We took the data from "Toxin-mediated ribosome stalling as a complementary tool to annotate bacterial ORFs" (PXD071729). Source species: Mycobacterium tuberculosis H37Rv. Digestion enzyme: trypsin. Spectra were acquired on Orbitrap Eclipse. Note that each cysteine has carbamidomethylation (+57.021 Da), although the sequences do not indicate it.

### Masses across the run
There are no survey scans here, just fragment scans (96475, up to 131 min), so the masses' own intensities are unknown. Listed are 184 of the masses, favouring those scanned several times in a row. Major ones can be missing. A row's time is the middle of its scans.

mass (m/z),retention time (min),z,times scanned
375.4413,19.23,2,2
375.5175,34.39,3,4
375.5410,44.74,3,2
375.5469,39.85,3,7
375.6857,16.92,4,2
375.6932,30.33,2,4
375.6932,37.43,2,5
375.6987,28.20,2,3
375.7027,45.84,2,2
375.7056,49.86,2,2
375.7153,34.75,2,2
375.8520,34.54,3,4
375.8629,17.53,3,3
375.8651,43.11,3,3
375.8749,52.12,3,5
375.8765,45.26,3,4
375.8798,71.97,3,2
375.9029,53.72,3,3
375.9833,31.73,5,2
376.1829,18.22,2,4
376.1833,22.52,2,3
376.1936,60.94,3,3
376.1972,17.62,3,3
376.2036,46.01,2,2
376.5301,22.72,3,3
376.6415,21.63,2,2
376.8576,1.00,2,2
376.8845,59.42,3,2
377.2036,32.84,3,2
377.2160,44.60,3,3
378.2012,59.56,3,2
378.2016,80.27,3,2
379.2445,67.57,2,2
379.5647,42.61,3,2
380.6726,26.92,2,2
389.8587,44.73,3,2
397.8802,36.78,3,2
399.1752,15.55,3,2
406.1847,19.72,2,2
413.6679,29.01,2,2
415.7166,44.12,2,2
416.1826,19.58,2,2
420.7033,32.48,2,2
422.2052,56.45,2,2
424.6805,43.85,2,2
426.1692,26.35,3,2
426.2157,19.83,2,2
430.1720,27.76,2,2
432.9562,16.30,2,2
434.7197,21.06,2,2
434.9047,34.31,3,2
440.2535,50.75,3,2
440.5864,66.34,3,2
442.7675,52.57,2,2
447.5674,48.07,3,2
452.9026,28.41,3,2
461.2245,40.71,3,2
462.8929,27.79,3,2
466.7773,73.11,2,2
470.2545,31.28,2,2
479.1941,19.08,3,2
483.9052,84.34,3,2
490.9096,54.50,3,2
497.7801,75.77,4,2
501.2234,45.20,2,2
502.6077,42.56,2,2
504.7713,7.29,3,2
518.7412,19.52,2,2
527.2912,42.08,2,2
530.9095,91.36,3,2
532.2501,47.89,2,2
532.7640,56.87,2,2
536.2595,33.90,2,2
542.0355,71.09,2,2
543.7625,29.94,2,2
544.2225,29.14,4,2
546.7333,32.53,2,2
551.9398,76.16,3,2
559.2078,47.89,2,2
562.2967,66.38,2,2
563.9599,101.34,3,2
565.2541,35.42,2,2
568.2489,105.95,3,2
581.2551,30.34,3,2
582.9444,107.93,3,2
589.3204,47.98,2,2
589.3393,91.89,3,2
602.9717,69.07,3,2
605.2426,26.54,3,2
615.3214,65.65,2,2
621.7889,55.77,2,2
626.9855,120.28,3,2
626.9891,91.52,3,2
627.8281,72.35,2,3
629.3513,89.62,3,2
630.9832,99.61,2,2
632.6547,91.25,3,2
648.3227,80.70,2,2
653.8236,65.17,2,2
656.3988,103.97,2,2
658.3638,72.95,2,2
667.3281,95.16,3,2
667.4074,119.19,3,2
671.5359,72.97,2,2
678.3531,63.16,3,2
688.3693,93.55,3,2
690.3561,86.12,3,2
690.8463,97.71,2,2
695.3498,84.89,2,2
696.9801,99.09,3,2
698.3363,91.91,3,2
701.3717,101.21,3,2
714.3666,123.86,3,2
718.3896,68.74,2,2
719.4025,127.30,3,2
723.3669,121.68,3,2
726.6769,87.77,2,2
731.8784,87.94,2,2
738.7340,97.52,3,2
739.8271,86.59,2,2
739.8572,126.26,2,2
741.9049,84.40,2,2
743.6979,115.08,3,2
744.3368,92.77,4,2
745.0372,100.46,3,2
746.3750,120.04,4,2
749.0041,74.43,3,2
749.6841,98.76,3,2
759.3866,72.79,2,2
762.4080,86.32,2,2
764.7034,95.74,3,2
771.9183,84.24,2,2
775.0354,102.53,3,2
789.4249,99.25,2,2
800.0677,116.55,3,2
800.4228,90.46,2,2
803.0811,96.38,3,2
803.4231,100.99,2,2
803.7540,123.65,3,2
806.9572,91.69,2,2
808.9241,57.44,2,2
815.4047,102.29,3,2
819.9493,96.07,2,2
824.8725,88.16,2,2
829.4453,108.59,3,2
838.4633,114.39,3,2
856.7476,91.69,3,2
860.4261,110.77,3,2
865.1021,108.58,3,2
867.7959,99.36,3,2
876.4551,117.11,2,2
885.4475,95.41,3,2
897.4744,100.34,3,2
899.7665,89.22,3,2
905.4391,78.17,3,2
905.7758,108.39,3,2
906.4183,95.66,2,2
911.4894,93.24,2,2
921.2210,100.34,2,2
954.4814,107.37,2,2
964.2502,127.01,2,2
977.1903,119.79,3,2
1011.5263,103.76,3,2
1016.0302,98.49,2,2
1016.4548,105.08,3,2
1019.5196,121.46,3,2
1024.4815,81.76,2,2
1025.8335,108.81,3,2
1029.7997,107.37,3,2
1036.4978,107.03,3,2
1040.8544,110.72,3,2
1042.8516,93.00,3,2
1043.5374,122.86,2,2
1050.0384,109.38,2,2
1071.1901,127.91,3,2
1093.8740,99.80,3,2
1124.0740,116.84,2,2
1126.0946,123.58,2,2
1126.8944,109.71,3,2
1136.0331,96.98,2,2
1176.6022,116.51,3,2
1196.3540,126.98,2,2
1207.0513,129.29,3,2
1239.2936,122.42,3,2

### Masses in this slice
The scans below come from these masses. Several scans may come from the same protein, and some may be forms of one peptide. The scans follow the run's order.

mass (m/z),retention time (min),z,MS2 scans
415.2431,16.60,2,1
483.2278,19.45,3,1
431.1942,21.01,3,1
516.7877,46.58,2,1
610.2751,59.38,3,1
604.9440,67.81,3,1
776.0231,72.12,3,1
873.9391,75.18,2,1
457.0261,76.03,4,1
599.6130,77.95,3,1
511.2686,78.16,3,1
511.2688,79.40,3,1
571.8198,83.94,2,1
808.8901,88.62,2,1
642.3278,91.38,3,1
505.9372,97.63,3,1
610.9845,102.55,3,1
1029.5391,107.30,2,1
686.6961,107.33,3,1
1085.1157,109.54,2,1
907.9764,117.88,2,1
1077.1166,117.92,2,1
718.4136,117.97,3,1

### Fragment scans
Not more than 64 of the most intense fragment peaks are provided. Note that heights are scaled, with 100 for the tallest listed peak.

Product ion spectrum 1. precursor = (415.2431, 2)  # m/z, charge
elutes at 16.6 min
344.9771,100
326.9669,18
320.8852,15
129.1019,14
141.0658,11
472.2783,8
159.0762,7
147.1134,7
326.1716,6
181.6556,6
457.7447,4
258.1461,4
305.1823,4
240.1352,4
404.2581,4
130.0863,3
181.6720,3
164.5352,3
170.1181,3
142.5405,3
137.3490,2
Call: KAPEVASK - 70%
From: DAPG hydrolase PhiG domain-containing protein (Rv1775, O33178), if the peptide is right
Matched peaks: 129.1019 y1-H2O+ | 130.0863 y1-NH3+ | 147.1134 y1+ | 258.1461 y5-H2O++ | 305.1823 y3+ | 404.2581 y4+

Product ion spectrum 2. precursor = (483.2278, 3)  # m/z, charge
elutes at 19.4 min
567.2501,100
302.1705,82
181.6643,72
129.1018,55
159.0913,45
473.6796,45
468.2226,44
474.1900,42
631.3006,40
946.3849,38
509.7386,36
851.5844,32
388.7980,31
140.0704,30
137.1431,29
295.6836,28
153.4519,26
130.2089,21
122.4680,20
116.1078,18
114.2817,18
Call: WKDGDQDSGAGRR - 90%
From: DAPG hydrolase PhiG domain-containing protein (Rv1775, O33178)
Matched peaks: 159.0913 imm(W) | 302.1705 y6++ | 509.7386 y10++ | 567.2501 y11++ | 631.3006 y12++

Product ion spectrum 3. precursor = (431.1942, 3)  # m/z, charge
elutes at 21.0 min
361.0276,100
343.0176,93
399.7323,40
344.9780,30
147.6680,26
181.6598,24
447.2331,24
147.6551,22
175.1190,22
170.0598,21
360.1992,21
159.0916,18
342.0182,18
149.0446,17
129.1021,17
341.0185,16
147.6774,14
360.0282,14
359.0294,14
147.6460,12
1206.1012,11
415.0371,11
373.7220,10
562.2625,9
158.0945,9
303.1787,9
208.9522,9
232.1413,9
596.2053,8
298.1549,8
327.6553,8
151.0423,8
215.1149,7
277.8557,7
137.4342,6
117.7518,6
Call: WKDGDQDSGAGR - 99%
From: DAPG hydrolase PhiG domain-containing protein (Rv1775, O33178)
Matched peaks: 158.0945 b2++ | 159.0916 imm(W) | 175.1190 y1+ | 215.1149 y2-NH3+ | 232.1413 y2+ | 298.1549 b2-NH3+ | 303.1787 y3+ | 360.1992 y4+ | 447.2331 y5+ | 562.2625 y6+

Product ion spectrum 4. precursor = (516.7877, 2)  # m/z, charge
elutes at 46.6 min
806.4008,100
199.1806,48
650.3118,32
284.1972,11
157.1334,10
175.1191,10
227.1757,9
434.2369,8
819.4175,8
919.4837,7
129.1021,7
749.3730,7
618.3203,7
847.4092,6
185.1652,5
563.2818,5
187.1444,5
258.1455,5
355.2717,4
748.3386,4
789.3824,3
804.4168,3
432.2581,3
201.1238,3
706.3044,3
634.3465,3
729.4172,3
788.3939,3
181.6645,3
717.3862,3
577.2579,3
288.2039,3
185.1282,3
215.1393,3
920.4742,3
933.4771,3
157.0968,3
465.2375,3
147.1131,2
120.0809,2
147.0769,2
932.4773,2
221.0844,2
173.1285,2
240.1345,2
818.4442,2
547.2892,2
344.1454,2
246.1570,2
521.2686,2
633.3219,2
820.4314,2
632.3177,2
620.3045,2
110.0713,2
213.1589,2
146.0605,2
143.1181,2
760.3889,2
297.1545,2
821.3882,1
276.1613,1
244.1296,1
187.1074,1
Call: LIGVSESTAR - 99%
From: DAPG hydrolase PhiG domain-containing protein (Rv1775, O33178)
Matched peaks: 175.1191 y1+ | 187.1074 VS internal | 199.1806 a2+ | 227.1757 b2+ | 244.1296 GVS internal | 246.1570 y2+ | 284.1972 b3+ | 434.2369 y4+ | 563.2818 y5+ | 650.3118 y6+ | 749.3730 y7+ | 788.3939 y8-H2O+ | 789.3824 y8-NH3+ | 806.4008 y8+ | 919.4837 y9+
Another precursor seems to contribute: VGASVADGLSR (2+, m/z 516.28): 157.0968 b2+ | 432.2581 y4+ | 618.3203 y6+ | 717.3862 y7+ | 804.4168 y8+ | 932.4773 y10+

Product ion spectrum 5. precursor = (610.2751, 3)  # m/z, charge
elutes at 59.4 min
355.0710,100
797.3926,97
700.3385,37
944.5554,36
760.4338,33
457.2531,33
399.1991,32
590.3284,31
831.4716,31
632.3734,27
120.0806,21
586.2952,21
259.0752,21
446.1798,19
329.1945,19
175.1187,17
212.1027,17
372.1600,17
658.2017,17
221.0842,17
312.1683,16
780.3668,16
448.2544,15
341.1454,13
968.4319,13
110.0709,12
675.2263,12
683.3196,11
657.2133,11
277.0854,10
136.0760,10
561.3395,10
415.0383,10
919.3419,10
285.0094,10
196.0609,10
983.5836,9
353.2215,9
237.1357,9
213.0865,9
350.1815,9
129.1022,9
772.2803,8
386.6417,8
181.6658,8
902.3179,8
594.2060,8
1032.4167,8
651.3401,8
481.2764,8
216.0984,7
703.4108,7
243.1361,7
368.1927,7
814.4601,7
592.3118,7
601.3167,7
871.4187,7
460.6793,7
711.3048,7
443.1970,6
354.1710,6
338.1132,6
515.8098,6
Call: QM[+15.9949]HM[+15.9949]DPFLPNEGAPGR - 99%
From: Methionine aminopeptidase 1 (map-1, P9WK21)
Matched peaks: 110.0709 imm(H) | 120.0806 imm(F) | 175.1187 y1+ | 212.1027 b2-CH4SO+ | 213.0865 DP internal | 259.0752 b2-NH3+ | 312.1683 y3-NH3+ | 329.1945 y3+ | 338.1132 b5++ | 341.1454 PNE internal | 386.6417 b6++ | 399.1991 y8++ | 457.2531 y5+ | 586.2952 y6+ | 657.2133 b5-H2O+ | 658.2017 b5-NH3+ | 675.2263 b5+ | 683.3196 y7-NH3+ | 700.3385 y7+ | 772.2803 b6+ | 780.3668 y8-NH3+ | 797.3926 y8+ | 902.3179 b7-NH3+ | 919.3419 b7+ | 968.4319 b8-CH4SO+ | 1032.4167 b8+
Another precursor seems to contribute: EM[+15.9949]LAQAIATTR (2+, m/z 610.82): 277.0854 b2+ | 448.2544 y4+ | 561.3395 y5+ | 632.3734 y6+ | 760.4338 y7+ | 831.4716 y8+ | 944.5554 y9+

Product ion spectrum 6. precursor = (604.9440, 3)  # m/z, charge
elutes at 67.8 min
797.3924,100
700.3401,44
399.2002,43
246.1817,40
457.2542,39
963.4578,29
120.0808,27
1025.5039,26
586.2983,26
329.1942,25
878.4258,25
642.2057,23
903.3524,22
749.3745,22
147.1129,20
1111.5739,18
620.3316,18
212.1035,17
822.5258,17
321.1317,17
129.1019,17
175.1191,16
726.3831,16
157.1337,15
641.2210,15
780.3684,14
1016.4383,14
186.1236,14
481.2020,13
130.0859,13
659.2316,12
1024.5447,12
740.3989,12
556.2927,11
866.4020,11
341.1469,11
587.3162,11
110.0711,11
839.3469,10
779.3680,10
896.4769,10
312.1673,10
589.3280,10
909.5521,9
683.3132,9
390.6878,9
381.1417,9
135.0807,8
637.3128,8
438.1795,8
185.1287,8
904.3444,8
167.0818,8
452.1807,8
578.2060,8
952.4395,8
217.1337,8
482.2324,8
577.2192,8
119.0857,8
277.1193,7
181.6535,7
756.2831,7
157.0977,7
Against scan 5, this peptide measures about 15.99 Da lighter. Recurring here: that scan's y1+, y3+, y5+, y6+, y7+, y8+ and y8++. Moved by the same mass: scan 5's b5+ to 659.2316, b6+ to 756.2831, b7+ to 903.3524, b8+ to 1016.4383.
Call: QMHM[+15.9949]DPFLPNEGAPGR - 55%; else QM[+15.9949]HMDPFLPNEGAPGR - 45%
Same sequence; the site is what is uncertain.
From: Methionine aminopeptidase 1 (map-1, P9WK21)
Matched peaks (top candidate): 110.0711 imm(H) | 120.0808 imm(F) | 175.1191 y1+ | 212.1035 PN internal | 312.1673 y3-NH3+ | 329.1942 y3+ | 341.1469 PNE internal | 390.6878 y8-NH3++ | 399.2002 y8++ | 452.1807 b7++ | 457.2542 y5+ | 586.2983 y6+ | 641.2210 b5-H2O+ | 642.2057 b5-NH3+ | 659.2316 b5+ | 683.3132 y7-NH3+ | 700.3401 y7+ | 756.2831 b6+ | 780.3684 y8-NH3+ | 797.3924 y8+ | 903.3524 b7+ | 952.4395 b8-CH4SO+ | 1016.4383 b8+

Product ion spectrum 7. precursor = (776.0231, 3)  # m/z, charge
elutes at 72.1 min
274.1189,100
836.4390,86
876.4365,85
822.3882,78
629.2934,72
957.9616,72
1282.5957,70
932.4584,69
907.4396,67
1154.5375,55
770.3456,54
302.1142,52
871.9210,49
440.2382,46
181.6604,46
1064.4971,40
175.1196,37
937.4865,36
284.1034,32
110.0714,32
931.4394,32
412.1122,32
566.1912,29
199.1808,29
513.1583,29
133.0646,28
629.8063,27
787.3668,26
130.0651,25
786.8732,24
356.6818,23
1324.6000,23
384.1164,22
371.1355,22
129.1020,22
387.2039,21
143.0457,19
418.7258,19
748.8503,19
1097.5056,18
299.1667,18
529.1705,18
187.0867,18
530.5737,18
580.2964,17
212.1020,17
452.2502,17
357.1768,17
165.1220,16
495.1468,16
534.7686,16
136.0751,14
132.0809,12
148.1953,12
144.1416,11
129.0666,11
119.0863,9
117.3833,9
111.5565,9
Call: DWSADPGTTLGAGCTPAIDHQR - 90%
From: ESX-5 secretion system protein EccE5 (eccE5, P9WJE3)
Matched peaks: 110.0714 imm(H) | 175.1196 y1+ | 274.1189 a2+ | 284.1034 b2-H2O+ | 302.1142 b2+ | 357.1768 PGTT internal | 371.1355 b3-H2O+ | 418.7258 y7++ | 440.2382 y3+ | 770.3456 precursor-NH3+++ | 836.4390 y7+ | 876.4365 y17++ | 937.4865 y8+ | 1097.5056 y9+ | 1154.5375 y10+ | 1282.5957 y12+

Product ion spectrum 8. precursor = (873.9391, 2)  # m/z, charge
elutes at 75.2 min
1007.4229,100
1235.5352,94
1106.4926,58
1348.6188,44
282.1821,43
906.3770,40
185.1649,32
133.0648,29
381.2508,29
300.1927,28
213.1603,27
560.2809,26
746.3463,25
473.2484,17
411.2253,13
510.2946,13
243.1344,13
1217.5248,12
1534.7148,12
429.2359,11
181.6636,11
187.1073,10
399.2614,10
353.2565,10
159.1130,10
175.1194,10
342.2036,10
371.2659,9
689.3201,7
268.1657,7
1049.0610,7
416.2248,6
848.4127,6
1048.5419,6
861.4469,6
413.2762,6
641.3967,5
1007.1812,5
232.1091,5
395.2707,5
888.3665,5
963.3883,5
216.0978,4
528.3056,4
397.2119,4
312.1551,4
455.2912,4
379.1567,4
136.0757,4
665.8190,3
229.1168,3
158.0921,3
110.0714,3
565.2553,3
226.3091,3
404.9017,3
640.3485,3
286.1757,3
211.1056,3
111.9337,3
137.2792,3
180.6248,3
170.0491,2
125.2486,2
Call: LVSVIEVTCGESGPSGR - 99%
From: ESX-5 secretion system protein EccE5 (eccE5, P9WJE3)
Matched peaks: 158.0921 y1-NH3+ | 159.1130 VS-CO internal | 175.1194 y1+ | 185.1649 a2+ | 187.1073 VS internal | 213.1603 b2+ | 229.1168 EV internal | 243.1344 IE internal | 268.1657 VSV-H2O internal | 282.1821 b3-H2O+ | 286.1757 VSV internal | 300.1927 b3+ | 342.2036 VIE internal | 371.2659 a4+ | 381.2508 b4-H2O+ | 399.2614 b4+ | 416.2248 y4+ | 429.2359 SVIE internal | 473.2484 y5+ | 560.2809 y6+ | 689.3201 y7+ | 746.3463 y8+ | 888.3665 y9-H2O+ | 906.3770 y9+ | 1007.4229 y10+ | 1106.4926 y11+ | 1217.5248 y12-H2O+ | 1235.5352 y12+ | 1348.6188 y13+ | 1534.7148 y15+

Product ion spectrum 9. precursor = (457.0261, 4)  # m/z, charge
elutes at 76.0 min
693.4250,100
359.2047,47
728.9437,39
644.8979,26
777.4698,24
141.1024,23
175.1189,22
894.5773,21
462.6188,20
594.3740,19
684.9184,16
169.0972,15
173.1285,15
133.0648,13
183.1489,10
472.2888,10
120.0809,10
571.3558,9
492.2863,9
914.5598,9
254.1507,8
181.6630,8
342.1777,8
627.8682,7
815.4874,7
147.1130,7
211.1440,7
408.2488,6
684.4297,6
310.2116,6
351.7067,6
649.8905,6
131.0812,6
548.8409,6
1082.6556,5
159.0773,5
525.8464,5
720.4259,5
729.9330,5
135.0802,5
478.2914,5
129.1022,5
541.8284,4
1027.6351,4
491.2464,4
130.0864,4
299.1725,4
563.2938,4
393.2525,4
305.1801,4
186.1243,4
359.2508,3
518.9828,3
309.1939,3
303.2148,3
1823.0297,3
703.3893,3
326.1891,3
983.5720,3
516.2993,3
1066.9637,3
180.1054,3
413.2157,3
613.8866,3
Call: ASLPAPTHRPLLVIPSR - 99%
From: ESX-5 secretion system protein EccE5 (eccE5, P9WJE3)
Matched peaks: 131.0812 a2+ | 141.1024 PA-CO internal | 159.0773 b2+ | 169.0972 PA internal | 175.1189 y1+ | 180.1054 y3++ | 183.1489 LP-CO internal | 211.1440 LP internal | 254.1507 b3-H2O+ | 310.2116 VIP internal | 342.1777 y3-NH3+ | 359.2047 y3+ | 462.6188 y12+++ | 472.2888 y4+ | 525.8464 y9++ | 571.3558 y5+ | 594.3740 y10++ | 627.8682 b12++ | 644.8979 y11++ | 684.9184 y12-NH3++ | 693.4250 y12++ | 720.4259 y13-NH3++ | 728.9437 y13++ | 777.4698 y14++ | 894.5773 y8+

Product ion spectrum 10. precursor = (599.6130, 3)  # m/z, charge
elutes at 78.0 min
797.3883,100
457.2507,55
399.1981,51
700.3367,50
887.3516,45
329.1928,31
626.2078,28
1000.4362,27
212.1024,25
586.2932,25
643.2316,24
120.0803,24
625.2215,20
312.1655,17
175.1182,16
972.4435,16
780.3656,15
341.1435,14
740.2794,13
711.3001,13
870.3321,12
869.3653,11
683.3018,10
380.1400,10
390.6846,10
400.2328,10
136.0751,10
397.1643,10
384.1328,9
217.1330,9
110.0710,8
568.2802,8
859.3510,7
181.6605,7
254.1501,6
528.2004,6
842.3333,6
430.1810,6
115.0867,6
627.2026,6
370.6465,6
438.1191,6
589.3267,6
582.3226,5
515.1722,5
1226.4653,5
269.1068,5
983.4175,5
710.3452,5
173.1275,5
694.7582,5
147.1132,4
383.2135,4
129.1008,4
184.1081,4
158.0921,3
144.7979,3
Against scan 5, the neutral mass is about 31.99 Da lighter. Shared peaks include scan 5's y1+, y3+, y5+, y6+, y7+, y8+ and y8++. Shifted by that mass, divided by the ion's charge: that scan's b5+ to 643.2316, b6+ to 740.2794, b6++ to 370.6465, b7+ to 887.3516, b8+ to 1000.4362.
Call: QMHMDPFLPNEGAPGR - 99%
From: Methionine aminopeptidase 1 (map-1, P9WK21)
Matched peaks: 110.0710 imm(H) | 120.0803 imm(F) | 158.0921 y1-NH3+ | 175.1182 y1+ | 184.1081 PN-CO internal | 212.1024 PN internal | 269.1068 MH internal | 312.1655 y3-NH3+ | 329.1928 y3+ | 341.1435 PNE internal | 370.6465 b6++ | 380.1400 b3-NH3+ | 384.1328 HMD internal | 390.6846 y8-NH3++ | 397.1643 b3+ | 399.1981 y8++ | 400.2328 y4+ | 457.2507 y5+ | 515.1722 MHMD internal | 528.2004 b4+ | 568.2802 y6-H2O+ | 586.2932 y6+ | 625.2215 b5-H2O+ | 626.2078 b5-NH3+ | 643.2316 b5+ | 700.3367 y7+ | 740.2794 b6+ | 780.3656 y8-NH3+ | 797.3883 y8+ | 870.3321 b7-NH3+ | 887.3516 b7+ | 972.4435 a8+ | 983.4175 b8-NH3+ | 1000.4362 b8+

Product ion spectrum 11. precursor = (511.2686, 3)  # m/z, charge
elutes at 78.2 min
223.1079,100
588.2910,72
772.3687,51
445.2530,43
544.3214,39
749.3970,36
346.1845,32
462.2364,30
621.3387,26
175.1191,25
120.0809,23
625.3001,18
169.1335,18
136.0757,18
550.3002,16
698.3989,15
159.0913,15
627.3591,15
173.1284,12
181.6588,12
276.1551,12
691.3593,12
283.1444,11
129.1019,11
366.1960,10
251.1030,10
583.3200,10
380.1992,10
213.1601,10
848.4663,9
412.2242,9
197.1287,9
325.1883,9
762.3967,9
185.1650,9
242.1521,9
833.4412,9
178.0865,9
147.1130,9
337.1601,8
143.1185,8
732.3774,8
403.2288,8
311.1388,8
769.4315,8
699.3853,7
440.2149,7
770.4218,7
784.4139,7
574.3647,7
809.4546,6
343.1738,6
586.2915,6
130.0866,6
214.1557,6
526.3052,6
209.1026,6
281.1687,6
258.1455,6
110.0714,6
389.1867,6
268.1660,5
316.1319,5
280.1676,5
Call: ESLQAGIAAM[+15.9949]VVGNR - 99%
From: Methionine aminopeptidase 1 (map-1, P9WK21)
Matched peaks: 175.1191 y1+ | 346.1845 y3+ | 440.2149 b4-H2O+ | 445.2530 y4+ | 544.3214 y5+ | 586.2915 b6+ | 627.3591 y6-CH4SO+ | 691.3593 y6+ | 698.3989 y7-CH4SO+ | 762.3967 y7+ | 769.4315 y8-CH4SO+ | 833.4412 y8+
Another precursor seems to contribute: AHAGPPGPVQAFIDR (3+, m/z 511.60): 209.1026 b2+ | 403.2288 y3+ | 550.3002 y4+ | 588.2910 b7+ | 621.3387 y5+ | 749.3970 y6+ | 784.4139 b9+ | 848.4663 y7+

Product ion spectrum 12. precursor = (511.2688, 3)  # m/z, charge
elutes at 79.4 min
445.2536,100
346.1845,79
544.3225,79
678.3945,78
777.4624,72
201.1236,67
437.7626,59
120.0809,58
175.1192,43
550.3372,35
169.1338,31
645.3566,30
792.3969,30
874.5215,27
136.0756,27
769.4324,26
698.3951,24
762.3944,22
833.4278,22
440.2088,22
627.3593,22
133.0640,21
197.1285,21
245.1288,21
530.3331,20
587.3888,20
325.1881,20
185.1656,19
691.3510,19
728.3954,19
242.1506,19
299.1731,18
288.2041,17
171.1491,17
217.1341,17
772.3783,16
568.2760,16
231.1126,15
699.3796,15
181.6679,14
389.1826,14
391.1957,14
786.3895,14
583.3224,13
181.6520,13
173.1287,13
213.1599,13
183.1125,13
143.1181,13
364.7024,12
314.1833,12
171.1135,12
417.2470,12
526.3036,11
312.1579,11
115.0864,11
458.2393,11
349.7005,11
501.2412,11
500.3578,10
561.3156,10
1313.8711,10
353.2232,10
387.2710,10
The same precursor as scan 11. The peaks in common include scan 11's y1+, y3+, y4+, y5+, y6+, y7+ and y8+.
Call: ESLQAGIAAM[+15.9949]VVGNR - 99%
From: Methionine aminopeptidase 1 (map-1, P9WK21)
Matched peaks: 175.1192 y1+ | 242.1506 AGI internal | 312.1579 b3-H2O+ | 346.1845 y3+ | 445.2536 y4+ | 544.3225 y5+ | 568.2760 b6-H2O+ | 627.3593 y6-CH4SO+ | 691.3510 y6+ | 698.3951 y7-CH4SO+ | 762.3944 y7+ | 769.4324 y8-CH4SO+ | 833.4278 y8+
Another precursor seems to contribute: DIM[+15.9949]DLLER (2+, m/z 510.76): 417.2470 y3+ | 530.3331 y4+ | 645.3566 y5+ | 792.3969 y6+

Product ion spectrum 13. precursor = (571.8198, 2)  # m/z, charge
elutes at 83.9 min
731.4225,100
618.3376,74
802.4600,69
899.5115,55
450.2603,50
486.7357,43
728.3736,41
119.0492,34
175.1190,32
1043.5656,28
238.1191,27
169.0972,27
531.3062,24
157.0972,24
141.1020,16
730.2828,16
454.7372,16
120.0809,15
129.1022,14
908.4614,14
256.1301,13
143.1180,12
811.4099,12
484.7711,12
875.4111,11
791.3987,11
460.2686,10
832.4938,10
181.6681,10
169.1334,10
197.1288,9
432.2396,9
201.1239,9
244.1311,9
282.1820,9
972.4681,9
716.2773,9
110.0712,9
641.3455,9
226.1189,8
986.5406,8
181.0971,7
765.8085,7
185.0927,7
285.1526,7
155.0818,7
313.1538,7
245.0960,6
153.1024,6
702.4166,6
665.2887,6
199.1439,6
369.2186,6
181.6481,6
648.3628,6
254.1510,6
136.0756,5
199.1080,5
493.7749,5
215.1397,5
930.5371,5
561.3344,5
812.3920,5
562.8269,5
Call: VGSPALSAWVR - 99%
From: ESX-5 secretion system protein EccE5 (eccE5, P9WJE3)
Matched peaks: 129.1022 a2+ | 141.1020 PA-CO internal | 157.0972 b2+ | 169.0972 PA internal | 175.1190 y1+ | 185.0927 SP internal | 201.1239 LS internal | 226.1189 b3-H2O+ | 238.1191 SPA-H2O internal | 244.1311 b3+ | 256.1301 SPA internal | 282.1820 PAL internal | 313.1538 GSPA internal | 450.2603 y8++ | 460.2686 y3+ | 484.7711 y9-H2O++ | 493.7749 y9++ | 531.3062 y4+ | 618.3376 y5+ | 731.4225 y6+ | 802.4600 y7+ | 899.5115 y8+ | 986.5406 y9+ | 1043.5656 y10+

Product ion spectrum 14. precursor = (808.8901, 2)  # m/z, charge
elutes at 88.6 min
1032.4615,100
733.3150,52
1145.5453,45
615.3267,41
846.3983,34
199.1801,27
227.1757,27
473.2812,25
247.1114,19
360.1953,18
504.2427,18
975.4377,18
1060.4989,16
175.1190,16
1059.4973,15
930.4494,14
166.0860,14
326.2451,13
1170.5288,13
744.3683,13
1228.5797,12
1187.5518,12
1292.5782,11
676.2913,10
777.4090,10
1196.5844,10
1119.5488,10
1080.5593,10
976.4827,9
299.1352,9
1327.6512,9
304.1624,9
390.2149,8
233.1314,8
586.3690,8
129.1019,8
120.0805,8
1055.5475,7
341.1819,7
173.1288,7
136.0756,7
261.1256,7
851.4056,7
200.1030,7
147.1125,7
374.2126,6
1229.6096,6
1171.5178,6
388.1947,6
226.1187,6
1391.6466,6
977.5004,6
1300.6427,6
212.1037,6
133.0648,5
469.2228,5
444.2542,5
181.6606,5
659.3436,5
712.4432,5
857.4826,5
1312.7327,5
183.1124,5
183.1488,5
Call: ASASLQEWEPQGWK - 99%
From: ESX-5 secretion system protein EccE5 (eccE5, P9WJE3)
Matched peaks: 129.1019 y1-H2O+ | 147.1125 y1+ | 212.1037 b3-H2O+ | 299.1352 b4-H2O+ | 390.2149 y3+ | 615.3267 y5+ | 744.3683 y6+ | 930.4494 y7+ | 1059.4973 y8+ | 1060.4989 y8+ isotope | 1170.5288 y9-NH3+ | 1187.5518 y9+ | 1300.6427 y10+
Another precursor seems to contribute: LIVM[+15.9949]IGEIGGDAEER (2+, m/z 809.41): 175.1190 y1+ | 227.1757 b2+ | 304.1624 y2+ | 326.2451 b3+ | 473.2812 b4+ | 504.2427 y4+ | 586.3690 b5+ | 676.2913 y6+ | 733.3150 y7+ | 846.3983 y8+ | 975.4377 y9+ | 1032.4615 y10+ | 1145.5453 y11+ | 1292.5782 y12+ | 1391.6466 y13+

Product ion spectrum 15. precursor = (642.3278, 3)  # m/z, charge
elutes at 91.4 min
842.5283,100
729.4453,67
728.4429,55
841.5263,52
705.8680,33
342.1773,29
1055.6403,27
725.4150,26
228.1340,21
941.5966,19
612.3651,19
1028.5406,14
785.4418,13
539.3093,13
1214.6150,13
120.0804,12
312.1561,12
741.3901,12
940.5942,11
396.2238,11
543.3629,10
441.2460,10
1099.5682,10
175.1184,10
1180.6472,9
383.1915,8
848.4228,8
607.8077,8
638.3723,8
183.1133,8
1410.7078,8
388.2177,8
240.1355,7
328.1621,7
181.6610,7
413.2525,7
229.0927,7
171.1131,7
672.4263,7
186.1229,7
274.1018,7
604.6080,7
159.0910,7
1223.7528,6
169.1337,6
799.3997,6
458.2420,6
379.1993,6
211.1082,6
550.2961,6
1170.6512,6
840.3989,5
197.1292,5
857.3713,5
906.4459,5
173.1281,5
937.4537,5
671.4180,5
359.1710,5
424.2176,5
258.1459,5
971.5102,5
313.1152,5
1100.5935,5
Call: LGSADAPVDAGWFVHQVR - 99%
From: DAPG hydrolase PhiG domain-containing protein (Rv1775, O33178)
Matched peaks: 120.0804 imm(F) | 159.0910 imm(W) | 171.1131 b2+ | 175.1184 y1+ | 240.1355 b3-H2O+ | 258.1459 b3+ | 274.1018 SAD internal | 312.1561 PVD internal | 383.1915 DAPV internal | 539.3093 y4+ | 550.2961 y9++ | 607.8077 y10++ | 638.3723 y5+ | 705.8680 y12++ | 741.3901 y13++ | 785.4418 y6+ | 906.4459 y17++ | 971.5102 y7+ | 1028.5406 y8+ | 1099.5682 y9+ | 1214.6150 y10+ | 1410.7078 y12+
Another precursor seems to contribute: INNVLGQALLAR (2+, m/z 641.39): 228.1340 b2+ | 342.1773 b3+ | 441.2460 b4+ | 543.3629 y5+ | 671.4180 y6+ | 728.4429 y7+ | 841.5263 y8+ | 940.5942 y9+

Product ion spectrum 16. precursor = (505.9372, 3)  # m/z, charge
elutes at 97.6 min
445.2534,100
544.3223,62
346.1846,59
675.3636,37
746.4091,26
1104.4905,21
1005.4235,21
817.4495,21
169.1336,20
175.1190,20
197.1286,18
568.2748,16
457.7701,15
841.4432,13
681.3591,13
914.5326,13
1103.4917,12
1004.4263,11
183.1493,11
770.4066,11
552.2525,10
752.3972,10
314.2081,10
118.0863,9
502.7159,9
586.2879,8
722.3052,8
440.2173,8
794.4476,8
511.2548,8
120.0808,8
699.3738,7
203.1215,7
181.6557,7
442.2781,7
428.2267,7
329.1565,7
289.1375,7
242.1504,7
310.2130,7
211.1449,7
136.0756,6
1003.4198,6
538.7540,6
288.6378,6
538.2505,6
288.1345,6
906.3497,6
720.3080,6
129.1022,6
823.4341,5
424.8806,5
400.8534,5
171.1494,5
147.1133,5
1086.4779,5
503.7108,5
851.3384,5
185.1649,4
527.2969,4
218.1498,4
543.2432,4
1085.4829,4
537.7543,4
Against scan 11, this peptide measures about 15.99 Da lighter. The peaks in common include that scan's b6+, y1+, y3+, y4+ and y5+. Shifted by that mass: scan 11's y6+ to 675.3636, y7+ to 746.4091.
Call: ESLQAGIAAMVVGNR - 99%
From: Methionine aminopeptidase 1 (map-1, P9WK21)
Matched peaks: 175.1190 y1+ | 242.1504 LQ internal | 329.1565 y3-NH3+ | 346.1846 y3+ | 428.2267 y4-NH3+ | 440.2173 b4-H2O+ | 445.2534 y4+ | 511.2548 b5-H2O+ | 527.2969 y5-NH3+ | 544.3223 y5+ | 568.2748 b6-H2O+ | 586.2879 b6+ | 675.3636 y6+ | 681.3591 b7-H2O+ | 699.3738 b7+ | 746.4091 y7+ | 752.3972 b8-H2O+ | 770.4066 b8+ | 823.4341 b9-H2O+ | 841.4432 b9+

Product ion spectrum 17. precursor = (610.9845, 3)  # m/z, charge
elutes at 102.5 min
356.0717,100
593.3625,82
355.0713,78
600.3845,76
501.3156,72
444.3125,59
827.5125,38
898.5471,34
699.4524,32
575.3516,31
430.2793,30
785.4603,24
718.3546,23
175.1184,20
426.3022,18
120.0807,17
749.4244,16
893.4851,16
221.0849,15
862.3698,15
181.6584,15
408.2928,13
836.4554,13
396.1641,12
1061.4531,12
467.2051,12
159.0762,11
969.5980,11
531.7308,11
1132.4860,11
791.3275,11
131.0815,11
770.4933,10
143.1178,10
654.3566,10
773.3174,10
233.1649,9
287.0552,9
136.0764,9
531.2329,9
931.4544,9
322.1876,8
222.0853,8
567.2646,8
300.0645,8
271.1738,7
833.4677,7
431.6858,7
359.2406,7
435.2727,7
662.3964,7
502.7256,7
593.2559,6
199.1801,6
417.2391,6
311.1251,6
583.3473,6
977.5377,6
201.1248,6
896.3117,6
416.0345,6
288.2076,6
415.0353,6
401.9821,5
Call: SAGELDAM[+15.9949]AAAGAVVAAALR - 99%
From: Methionine aminopeptidase 1 (map-1, P9WK21)
Matched peaks: 131.0815 a2+ | 159.0762 b2+ | 175.1184 y1+ | 271.1738 y2-NH3+ | 288.2076 y2+ | 359.2406 y3+ | 430.2793 y4+ | 501.3156 y5+ | 583.3473 y6-NH3+ | 600.3845 y6+ | 699.4524 y7+ | 770.4933 y8+ | 773.3174 b8-H2O+ | 791.3275 b8+ | 827.5125 y9+ | 862.3698 b9+ | 898.5471 y10+ | 969.5980 y11+ | 1061.4531 b12+ | 1132.4860 b13+

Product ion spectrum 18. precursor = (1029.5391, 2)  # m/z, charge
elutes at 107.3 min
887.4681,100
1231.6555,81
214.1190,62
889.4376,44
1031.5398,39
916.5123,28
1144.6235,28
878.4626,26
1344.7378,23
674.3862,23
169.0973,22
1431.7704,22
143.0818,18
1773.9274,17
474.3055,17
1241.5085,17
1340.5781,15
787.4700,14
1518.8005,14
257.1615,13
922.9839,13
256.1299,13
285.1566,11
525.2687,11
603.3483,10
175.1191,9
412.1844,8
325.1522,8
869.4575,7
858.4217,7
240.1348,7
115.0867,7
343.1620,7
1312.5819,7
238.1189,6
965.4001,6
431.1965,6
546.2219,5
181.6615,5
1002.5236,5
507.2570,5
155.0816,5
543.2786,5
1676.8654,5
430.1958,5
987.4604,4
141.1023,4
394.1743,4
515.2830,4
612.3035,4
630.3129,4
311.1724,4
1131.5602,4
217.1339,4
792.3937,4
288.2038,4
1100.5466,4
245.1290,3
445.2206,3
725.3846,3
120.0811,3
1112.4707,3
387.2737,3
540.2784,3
Call: AAAAPGTSSLSLDEIAESVIR - 99%
From: Methionine aminopeptidase 1 (map-1, P9WK21)
Matched peaks: 115.0867 a2+ | 141.1023 AP-CO internal | 143.0818 b2+ | 155.0816 PG internal | 169.0973 AP internal | 175.1191 y1+ | 214.1190 b3+ | 238.1189 PGT-H2O internal | 240.1348 AAP internal | 256.1299 PGT internal | 257.1615 a4+ | 285.1566 b4+ | 288.2038 y2+ | 311.1724 AAAP internal | 343.1620 PGTS internal | 387.2737 y3+ | 430.1958 PGTSS internal | 474.3055 y4+ | 540.2784 b7+ | 543.2786 PGTSSL internal | 603.3483 y5+ | 674.3862 y6+ | 787.4700 y7+ | 878.4626 y17-H2O++ | 887.4681 y17++ | 916.5123 y8+ | 922.9839 y18++ | 1031.5398 y9+ | 1144.6235 y10+ | 1231.6555 y11+ | 1344.7378 y12+ | 1431.7704 y13+ | 1518.8005 y14+ | 1676.8654 y16+ | 1773.9274 y17+
Another precursor seems to contribute: YRTDNGEEFEVPFADDAEIPGTWLCR (3+, m/z 1029.80): 889.4376 y7+ | 965.4001 b8+ | 1002.5236 y8+ | 1112.4707 b9+ | 1131.5602 y9+ | 1241.5085 b10+ | 1340.5781 b11+

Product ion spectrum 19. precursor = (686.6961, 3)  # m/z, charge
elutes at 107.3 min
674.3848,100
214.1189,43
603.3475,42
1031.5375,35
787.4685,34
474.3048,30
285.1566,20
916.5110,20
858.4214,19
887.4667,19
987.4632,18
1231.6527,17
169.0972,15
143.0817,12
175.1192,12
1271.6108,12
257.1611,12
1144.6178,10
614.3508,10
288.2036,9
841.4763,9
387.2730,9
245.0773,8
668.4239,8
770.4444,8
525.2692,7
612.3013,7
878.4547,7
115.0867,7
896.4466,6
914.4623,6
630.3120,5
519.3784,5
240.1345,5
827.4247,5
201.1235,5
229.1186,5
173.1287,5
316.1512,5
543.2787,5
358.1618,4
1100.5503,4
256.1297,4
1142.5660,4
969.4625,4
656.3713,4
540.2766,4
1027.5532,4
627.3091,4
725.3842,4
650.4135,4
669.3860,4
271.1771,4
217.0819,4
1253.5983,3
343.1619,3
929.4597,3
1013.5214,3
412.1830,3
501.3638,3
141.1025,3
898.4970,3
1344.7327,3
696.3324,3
The same neutral mass as scan 18, at another charge and at about the same time. Shared peaks include scan 18's y6+, y7+, y8+, y9+, y10+, y11+, y12+ and y17++.
Call: AAAAPGTSSLSLDEIAESVIR - 99%
From: Methionine aminopeptidase 1 (map-1, P9WK21)
Matched peaks: 115.0867 a2+ | 141.1025 AP-CO internal | 143.0817 b2+ | 169.0972 AP internal | 173.1287 SL-CO internal | 175.1192 y1+ | 201.1235 SL internal | 214.1189 b3+ | 217.0819 ES internal | 229.1186 LD internal | 240.1345 AAP internal | 245.0773 DE internal | 256.1297 PGT internal | 257.1611 a4+ | 271.1771 y2-NH3+ | 285.1566 b4+ | 288.2036 y2+ | 316.1512 SLD internal | 343.1619 PGTS internal | 358.1618 LDE internal | 387.2730 y3+ | 474.3048 y4+ | 540.2766 b7+ | 543.2787 PGTSSL internal | 603.3475 y5+ | 627.3091 b8+ | 656.3713 y6-H2O+ | 674.3848 y6+ | 696.3324 b9-H2O+ | 770.4444 y7-NH3+ | 787.4685 y7+ | 827.4247 b10+ | 878.4547 y17-H2O++ | 887.4667 y17++ | 896.4466 b11-H2O+ | 898.4970 y8-H2O+ | 914.4623 b11+ | 916.5110 y8+ | 1013.5214 y9-H2O+ | 1027.5532 b12+ | 1031.5375 y9+ | 1142.5660 b13+ | 1144.6178 y10+ | 1231.6527 y11+ | 1253.5983 b14-H2O+ | 1271.6108 b14+ | 1344.7327 y12+

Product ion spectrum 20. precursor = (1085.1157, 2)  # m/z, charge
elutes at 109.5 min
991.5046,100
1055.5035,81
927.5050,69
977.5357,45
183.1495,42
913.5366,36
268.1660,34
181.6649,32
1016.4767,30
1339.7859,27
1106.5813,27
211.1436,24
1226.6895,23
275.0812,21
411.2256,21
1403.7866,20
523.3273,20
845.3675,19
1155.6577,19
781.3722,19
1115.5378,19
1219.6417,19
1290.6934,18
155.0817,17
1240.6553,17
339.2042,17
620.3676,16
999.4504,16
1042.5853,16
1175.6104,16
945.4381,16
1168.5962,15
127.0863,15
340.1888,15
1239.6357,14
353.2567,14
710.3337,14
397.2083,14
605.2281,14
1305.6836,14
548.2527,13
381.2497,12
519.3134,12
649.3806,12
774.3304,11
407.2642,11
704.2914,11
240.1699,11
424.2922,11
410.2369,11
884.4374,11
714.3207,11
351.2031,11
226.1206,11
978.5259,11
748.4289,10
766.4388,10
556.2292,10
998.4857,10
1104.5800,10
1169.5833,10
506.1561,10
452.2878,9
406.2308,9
Call: GPLLAAGSVLAIEPM[+15.9949]LTLGTTK - 99%
From: Methionine aminopeptidase 1 (map-1, P9WK21)
Matched peaks: 127.0863 a2+ | 155.0817 b2+ | 240.1699 a3+ | 268.1660 b3+ | 340.1888 IEP internal | 353.2567 a4+ | 381.2497 b4+ | 406.2308 y4+ | 411.2256 AIEP internal | 424.2922 a5+ | 452.2878 b5+ | 519.3134 y5+ | 523.3273 b6+ | 620.3676 y6+ | 748.4289 b9-H2O+ | 766.4388 b9+ | 913.5366 y9-CH4SO+ | 977.5357 y9+ | 1042.5853 y10-CH4SO+ | 1106.5813 y10+ | 1155.6577 y11-CH4SO+ | 1290.6934 y12+ | 1339.7859 y13-CH4SO+ | 1403.7866 y13+

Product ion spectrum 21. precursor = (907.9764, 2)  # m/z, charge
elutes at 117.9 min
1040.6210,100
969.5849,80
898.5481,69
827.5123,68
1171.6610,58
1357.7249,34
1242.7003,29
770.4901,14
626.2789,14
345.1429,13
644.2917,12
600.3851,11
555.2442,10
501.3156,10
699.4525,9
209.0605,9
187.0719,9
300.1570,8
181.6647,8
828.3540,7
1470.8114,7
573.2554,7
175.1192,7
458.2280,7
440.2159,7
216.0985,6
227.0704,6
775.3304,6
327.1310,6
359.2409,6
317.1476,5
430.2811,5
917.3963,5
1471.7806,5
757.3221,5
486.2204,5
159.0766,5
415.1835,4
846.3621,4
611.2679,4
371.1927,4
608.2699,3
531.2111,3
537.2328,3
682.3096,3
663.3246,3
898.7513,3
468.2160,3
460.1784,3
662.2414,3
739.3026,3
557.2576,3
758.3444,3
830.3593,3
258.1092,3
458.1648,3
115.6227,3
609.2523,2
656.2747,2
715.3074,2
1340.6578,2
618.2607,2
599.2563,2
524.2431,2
Against scan 17, this peptide measures about 15.99 Da lighter. Recurring here: that scan's y4+, y5+, y6+, y7+, y8+, y9+, y10+ and y11+. Moved by the same mass: that scan's b8+ to 775.3304, b9+ to 846.3621.
Call: SAGELDAMAAAGAVVAAALR - 99%
From: Methionine aminopeptidase 1 (map-1, P9WK21)
Matched peaks: 159.0766 b2+ | 175.1192 y1+ | 187.0719 GE internal | 216.0985 b3+ | 258.1092 AGE internal | 300.1570 GEL internal | 317.1476 a4+ | 327.1310 b4-H2O+ | 345.1429 b4+ | 359.2409 y3+ | 371.1927 AGEL internal | 415.1835 GELD internal | 430.2811 y4+ | 440.2159 b5-H2O+ | 458.2280 b5+ | 501.3156 y5+ | 555.2442 b6-H2O+ | 573.2554 b6+ | 600.3851 y6+ | 626.2789 b7-H2O+ | 644.2917 b7+ | 699.4525 y7+ | 757.3221 b8-H2O+ | 770.4901 y8+ | 775.3304 b8+ | 827.5123 y9+ | 828.3540 b9-H2O+ | 846.3621 b9+ | 898.5481 y10+ | 917.3963 b10+ | 969.5849 y11+ | 1040.6210 y12+ | 1171.6610 y13+ | 1242.7003 y14+ | 1357.7249 y15+ | 1470.8114 y16+

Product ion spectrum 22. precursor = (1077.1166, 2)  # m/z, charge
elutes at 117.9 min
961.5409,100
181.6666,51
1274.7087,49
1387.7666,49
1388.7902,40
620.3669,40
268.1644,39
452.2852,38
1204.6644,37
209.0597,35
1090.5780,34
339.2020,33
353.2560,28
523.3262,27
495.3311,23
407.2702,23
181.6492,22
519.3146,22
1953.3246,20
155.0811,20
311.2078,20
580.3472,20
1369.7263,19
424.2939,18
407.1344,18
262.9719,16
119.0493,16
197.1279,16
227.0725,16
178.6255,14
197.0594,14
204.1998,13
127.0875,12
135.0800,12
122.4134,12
Relative to scan 20, this peptide measures about 16.00 Da lighter. Shared peaks include that scan's b2+, b3+, b5+, b6+, y5+ and y6+. Shifted by that mass: scan 20's y9+ to 961.5409, y10+ to 1090.5780, y12+ to 1274.7087, y13+ to 1387.7666.
Call: GPLLAAGSVLAIEPMLTLGTTK - 99%
From: Methionine aminopeptidase 1 (map-1, P9WK21)
Matched peaks: 127.0875 a2+ | 155.0811 b2+ | 268.1644 b3+ | 424.2939 a5+ | 452.2852 b5+ | 495.3311 a6+ | 519.3146 y5+ | 523.3262 b6+ | 580.3472 b7+ | 620.3669 y6+ | 961.5409 y9+ | 1090.5780 y10+ | 1274.7087 y12+ | 1387.7666 y13+

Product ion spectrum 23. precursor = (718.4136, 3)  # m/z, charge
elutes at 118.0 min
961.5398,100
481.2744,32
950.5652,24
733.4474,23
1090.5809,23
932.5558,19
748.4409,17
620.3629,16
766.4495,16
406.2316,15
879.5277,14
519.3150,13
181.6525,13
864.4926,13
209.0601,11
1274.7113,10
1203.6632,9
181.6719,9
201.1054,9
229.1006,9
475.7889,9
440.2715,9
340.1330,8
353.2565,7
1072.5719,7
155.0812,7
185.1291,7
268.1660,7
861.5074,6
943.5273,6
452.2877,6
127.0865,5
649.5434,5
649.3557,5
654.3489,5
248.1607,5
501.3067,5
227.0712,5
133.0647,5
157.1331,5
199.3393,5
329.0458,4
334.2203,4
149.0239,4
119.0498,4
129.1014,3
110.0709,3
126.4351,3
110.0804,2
The same neutral mass as scan 22, in a different charge state and at about the same time. The peaks in common include that scan's b2+, b3+, b5+, y5+, y6+, y9+, y10+ and y12+.
Call: GPLLAAGSVLAIEPMLTLGTTK - 99%
From: Methionine aminopeptidase 1 (map-1, P9WK21)
Matched peaks: 127.0865 a2+ | 129.1014 y1-H2O+ | 155.0812 b2+ | 157.1331 LA-CO internal | 185.1291 LA internal | 201.1054 PM-CO internal | 229.1006 PM internal | 248.1607 y2+ | 268.1660 b3+ | 406.2316 y4+ | 452.2877 b5+ | 481.2744 y9++ | 501.3067 y5-H2O+ | 519.3150 y5+ | 620.3629 y6+ | 733.4474 y7+ | 748.4409 b9-H2O+ | 766.4495 b9+ | 861.5074 b10-H2O+ | 864.4926 y8+ | 879.5277 b10+ | 932.5558 b11-H2O+ | 943.5273 y19++ | 950.5652 b11+ | 961.5398 y9+ | 1072.5719 y10-H2O+ | 1090.5809 y10+ | 1203.6632 y11+ | 1274.7113 y12+

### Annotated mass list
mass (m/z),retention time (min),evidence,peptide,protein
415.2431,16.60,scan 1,KAPEVASK (uncertain),"DAPG hydrolase PhiG domain-containing protein (O33178), if the peptide is right"
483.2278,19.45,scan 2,WKDGDQDSGAGRR,DAPG hydrolase PhiG domain-containing protein (O33178)
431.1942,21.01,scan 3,WKDGDQDSGAGR,DAPG hydrolase PhiG domain-containing protein (O33178)
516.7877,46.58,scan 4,LIGVSESTAR,DAPG hydrolase PhiG domain-containing protein (O33178)
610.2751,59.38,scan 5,QM[+15.9949]HM[+15.9949]DPFLPNEGAPGR,map-1
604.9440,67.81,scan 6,QMHM[+15.9949]DPFLPNEGAPGR (site uncertain),map-1
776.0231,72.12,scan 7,DWSADPGTTLGAGCTPAIDHQR,eccE5
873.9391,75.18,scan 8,LVSVIEVTCGESGPSGR,eccE5
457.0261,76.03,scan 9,ASLPAPTHRPLLVIPSR,eccE5
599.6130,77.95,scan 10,QMHMDPFLPNEGAPGR,map-1
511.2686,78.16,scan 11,ESLQAGIAAM[+15.9949]VVGNR,map-1
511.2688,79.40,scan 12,ESLQAGIAAM[+15.9949]VVGNR,map-1
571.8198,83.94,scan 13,VGSPALSAWVR,eccE5
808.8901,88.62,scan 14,ASASLQEWEPQGWK,eccE5
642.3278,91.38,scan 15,LGSADAPVDAGWFVHQVR,DAPG hydrolase PhiG domain-containing protein (O33178)
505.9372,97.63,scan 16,ESLQAGIAAMVVGNR,map-1
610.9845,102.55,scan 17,SAGELDAM[+15.9949]AAAGAVVAAALR,map-1
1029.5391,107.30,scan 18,AAAAPGTSSLSLDEIAESVIR,map-1
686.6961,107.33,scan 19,AAAAPGTSSLSLDEIAESVIR,map-1
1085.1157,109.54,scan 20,GPLLAAGSVLAIEPM[+15.9949]LTLGTTK,map-1
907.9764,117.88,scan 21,SAGELDAMAAAGAVVAAALR,map-1
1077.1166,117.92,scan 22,GPLLAAGSVLAIEPMLTLGTTK,map-1
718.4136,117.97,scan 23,GPLLAAGSVLAIEPMLTLGTTK,map-1

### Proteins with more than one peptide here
- Scans 2, 3, 4 and 15: 4 peptides of DAPG hydrolase PhiG domain-containing protein (Rv1775, O33178). These scans cover residues 119-131, 180-197 and 236-245 of its 272 residues. Scan 1 may belong here too.
- Scans 5, 6, 10, 11, 12, 16, 17, 18, 19, 20, 21, 22 and 23: 5 peptides of Methionine aminopeptidase 1 (map-1, P9WK21). These scans cover residues 17-36, 40-60, 140-154 and 191-228 of its 266 residues.
- Scans 7, 8, 9, 13 and 14: 5 peptides of ESX-5 secretion system protein EccE5 (eccE5, P9WJE3). These scans cover residues 78-99, 115-131, 177-190, 326-336 and 364-380 of its 406 residues.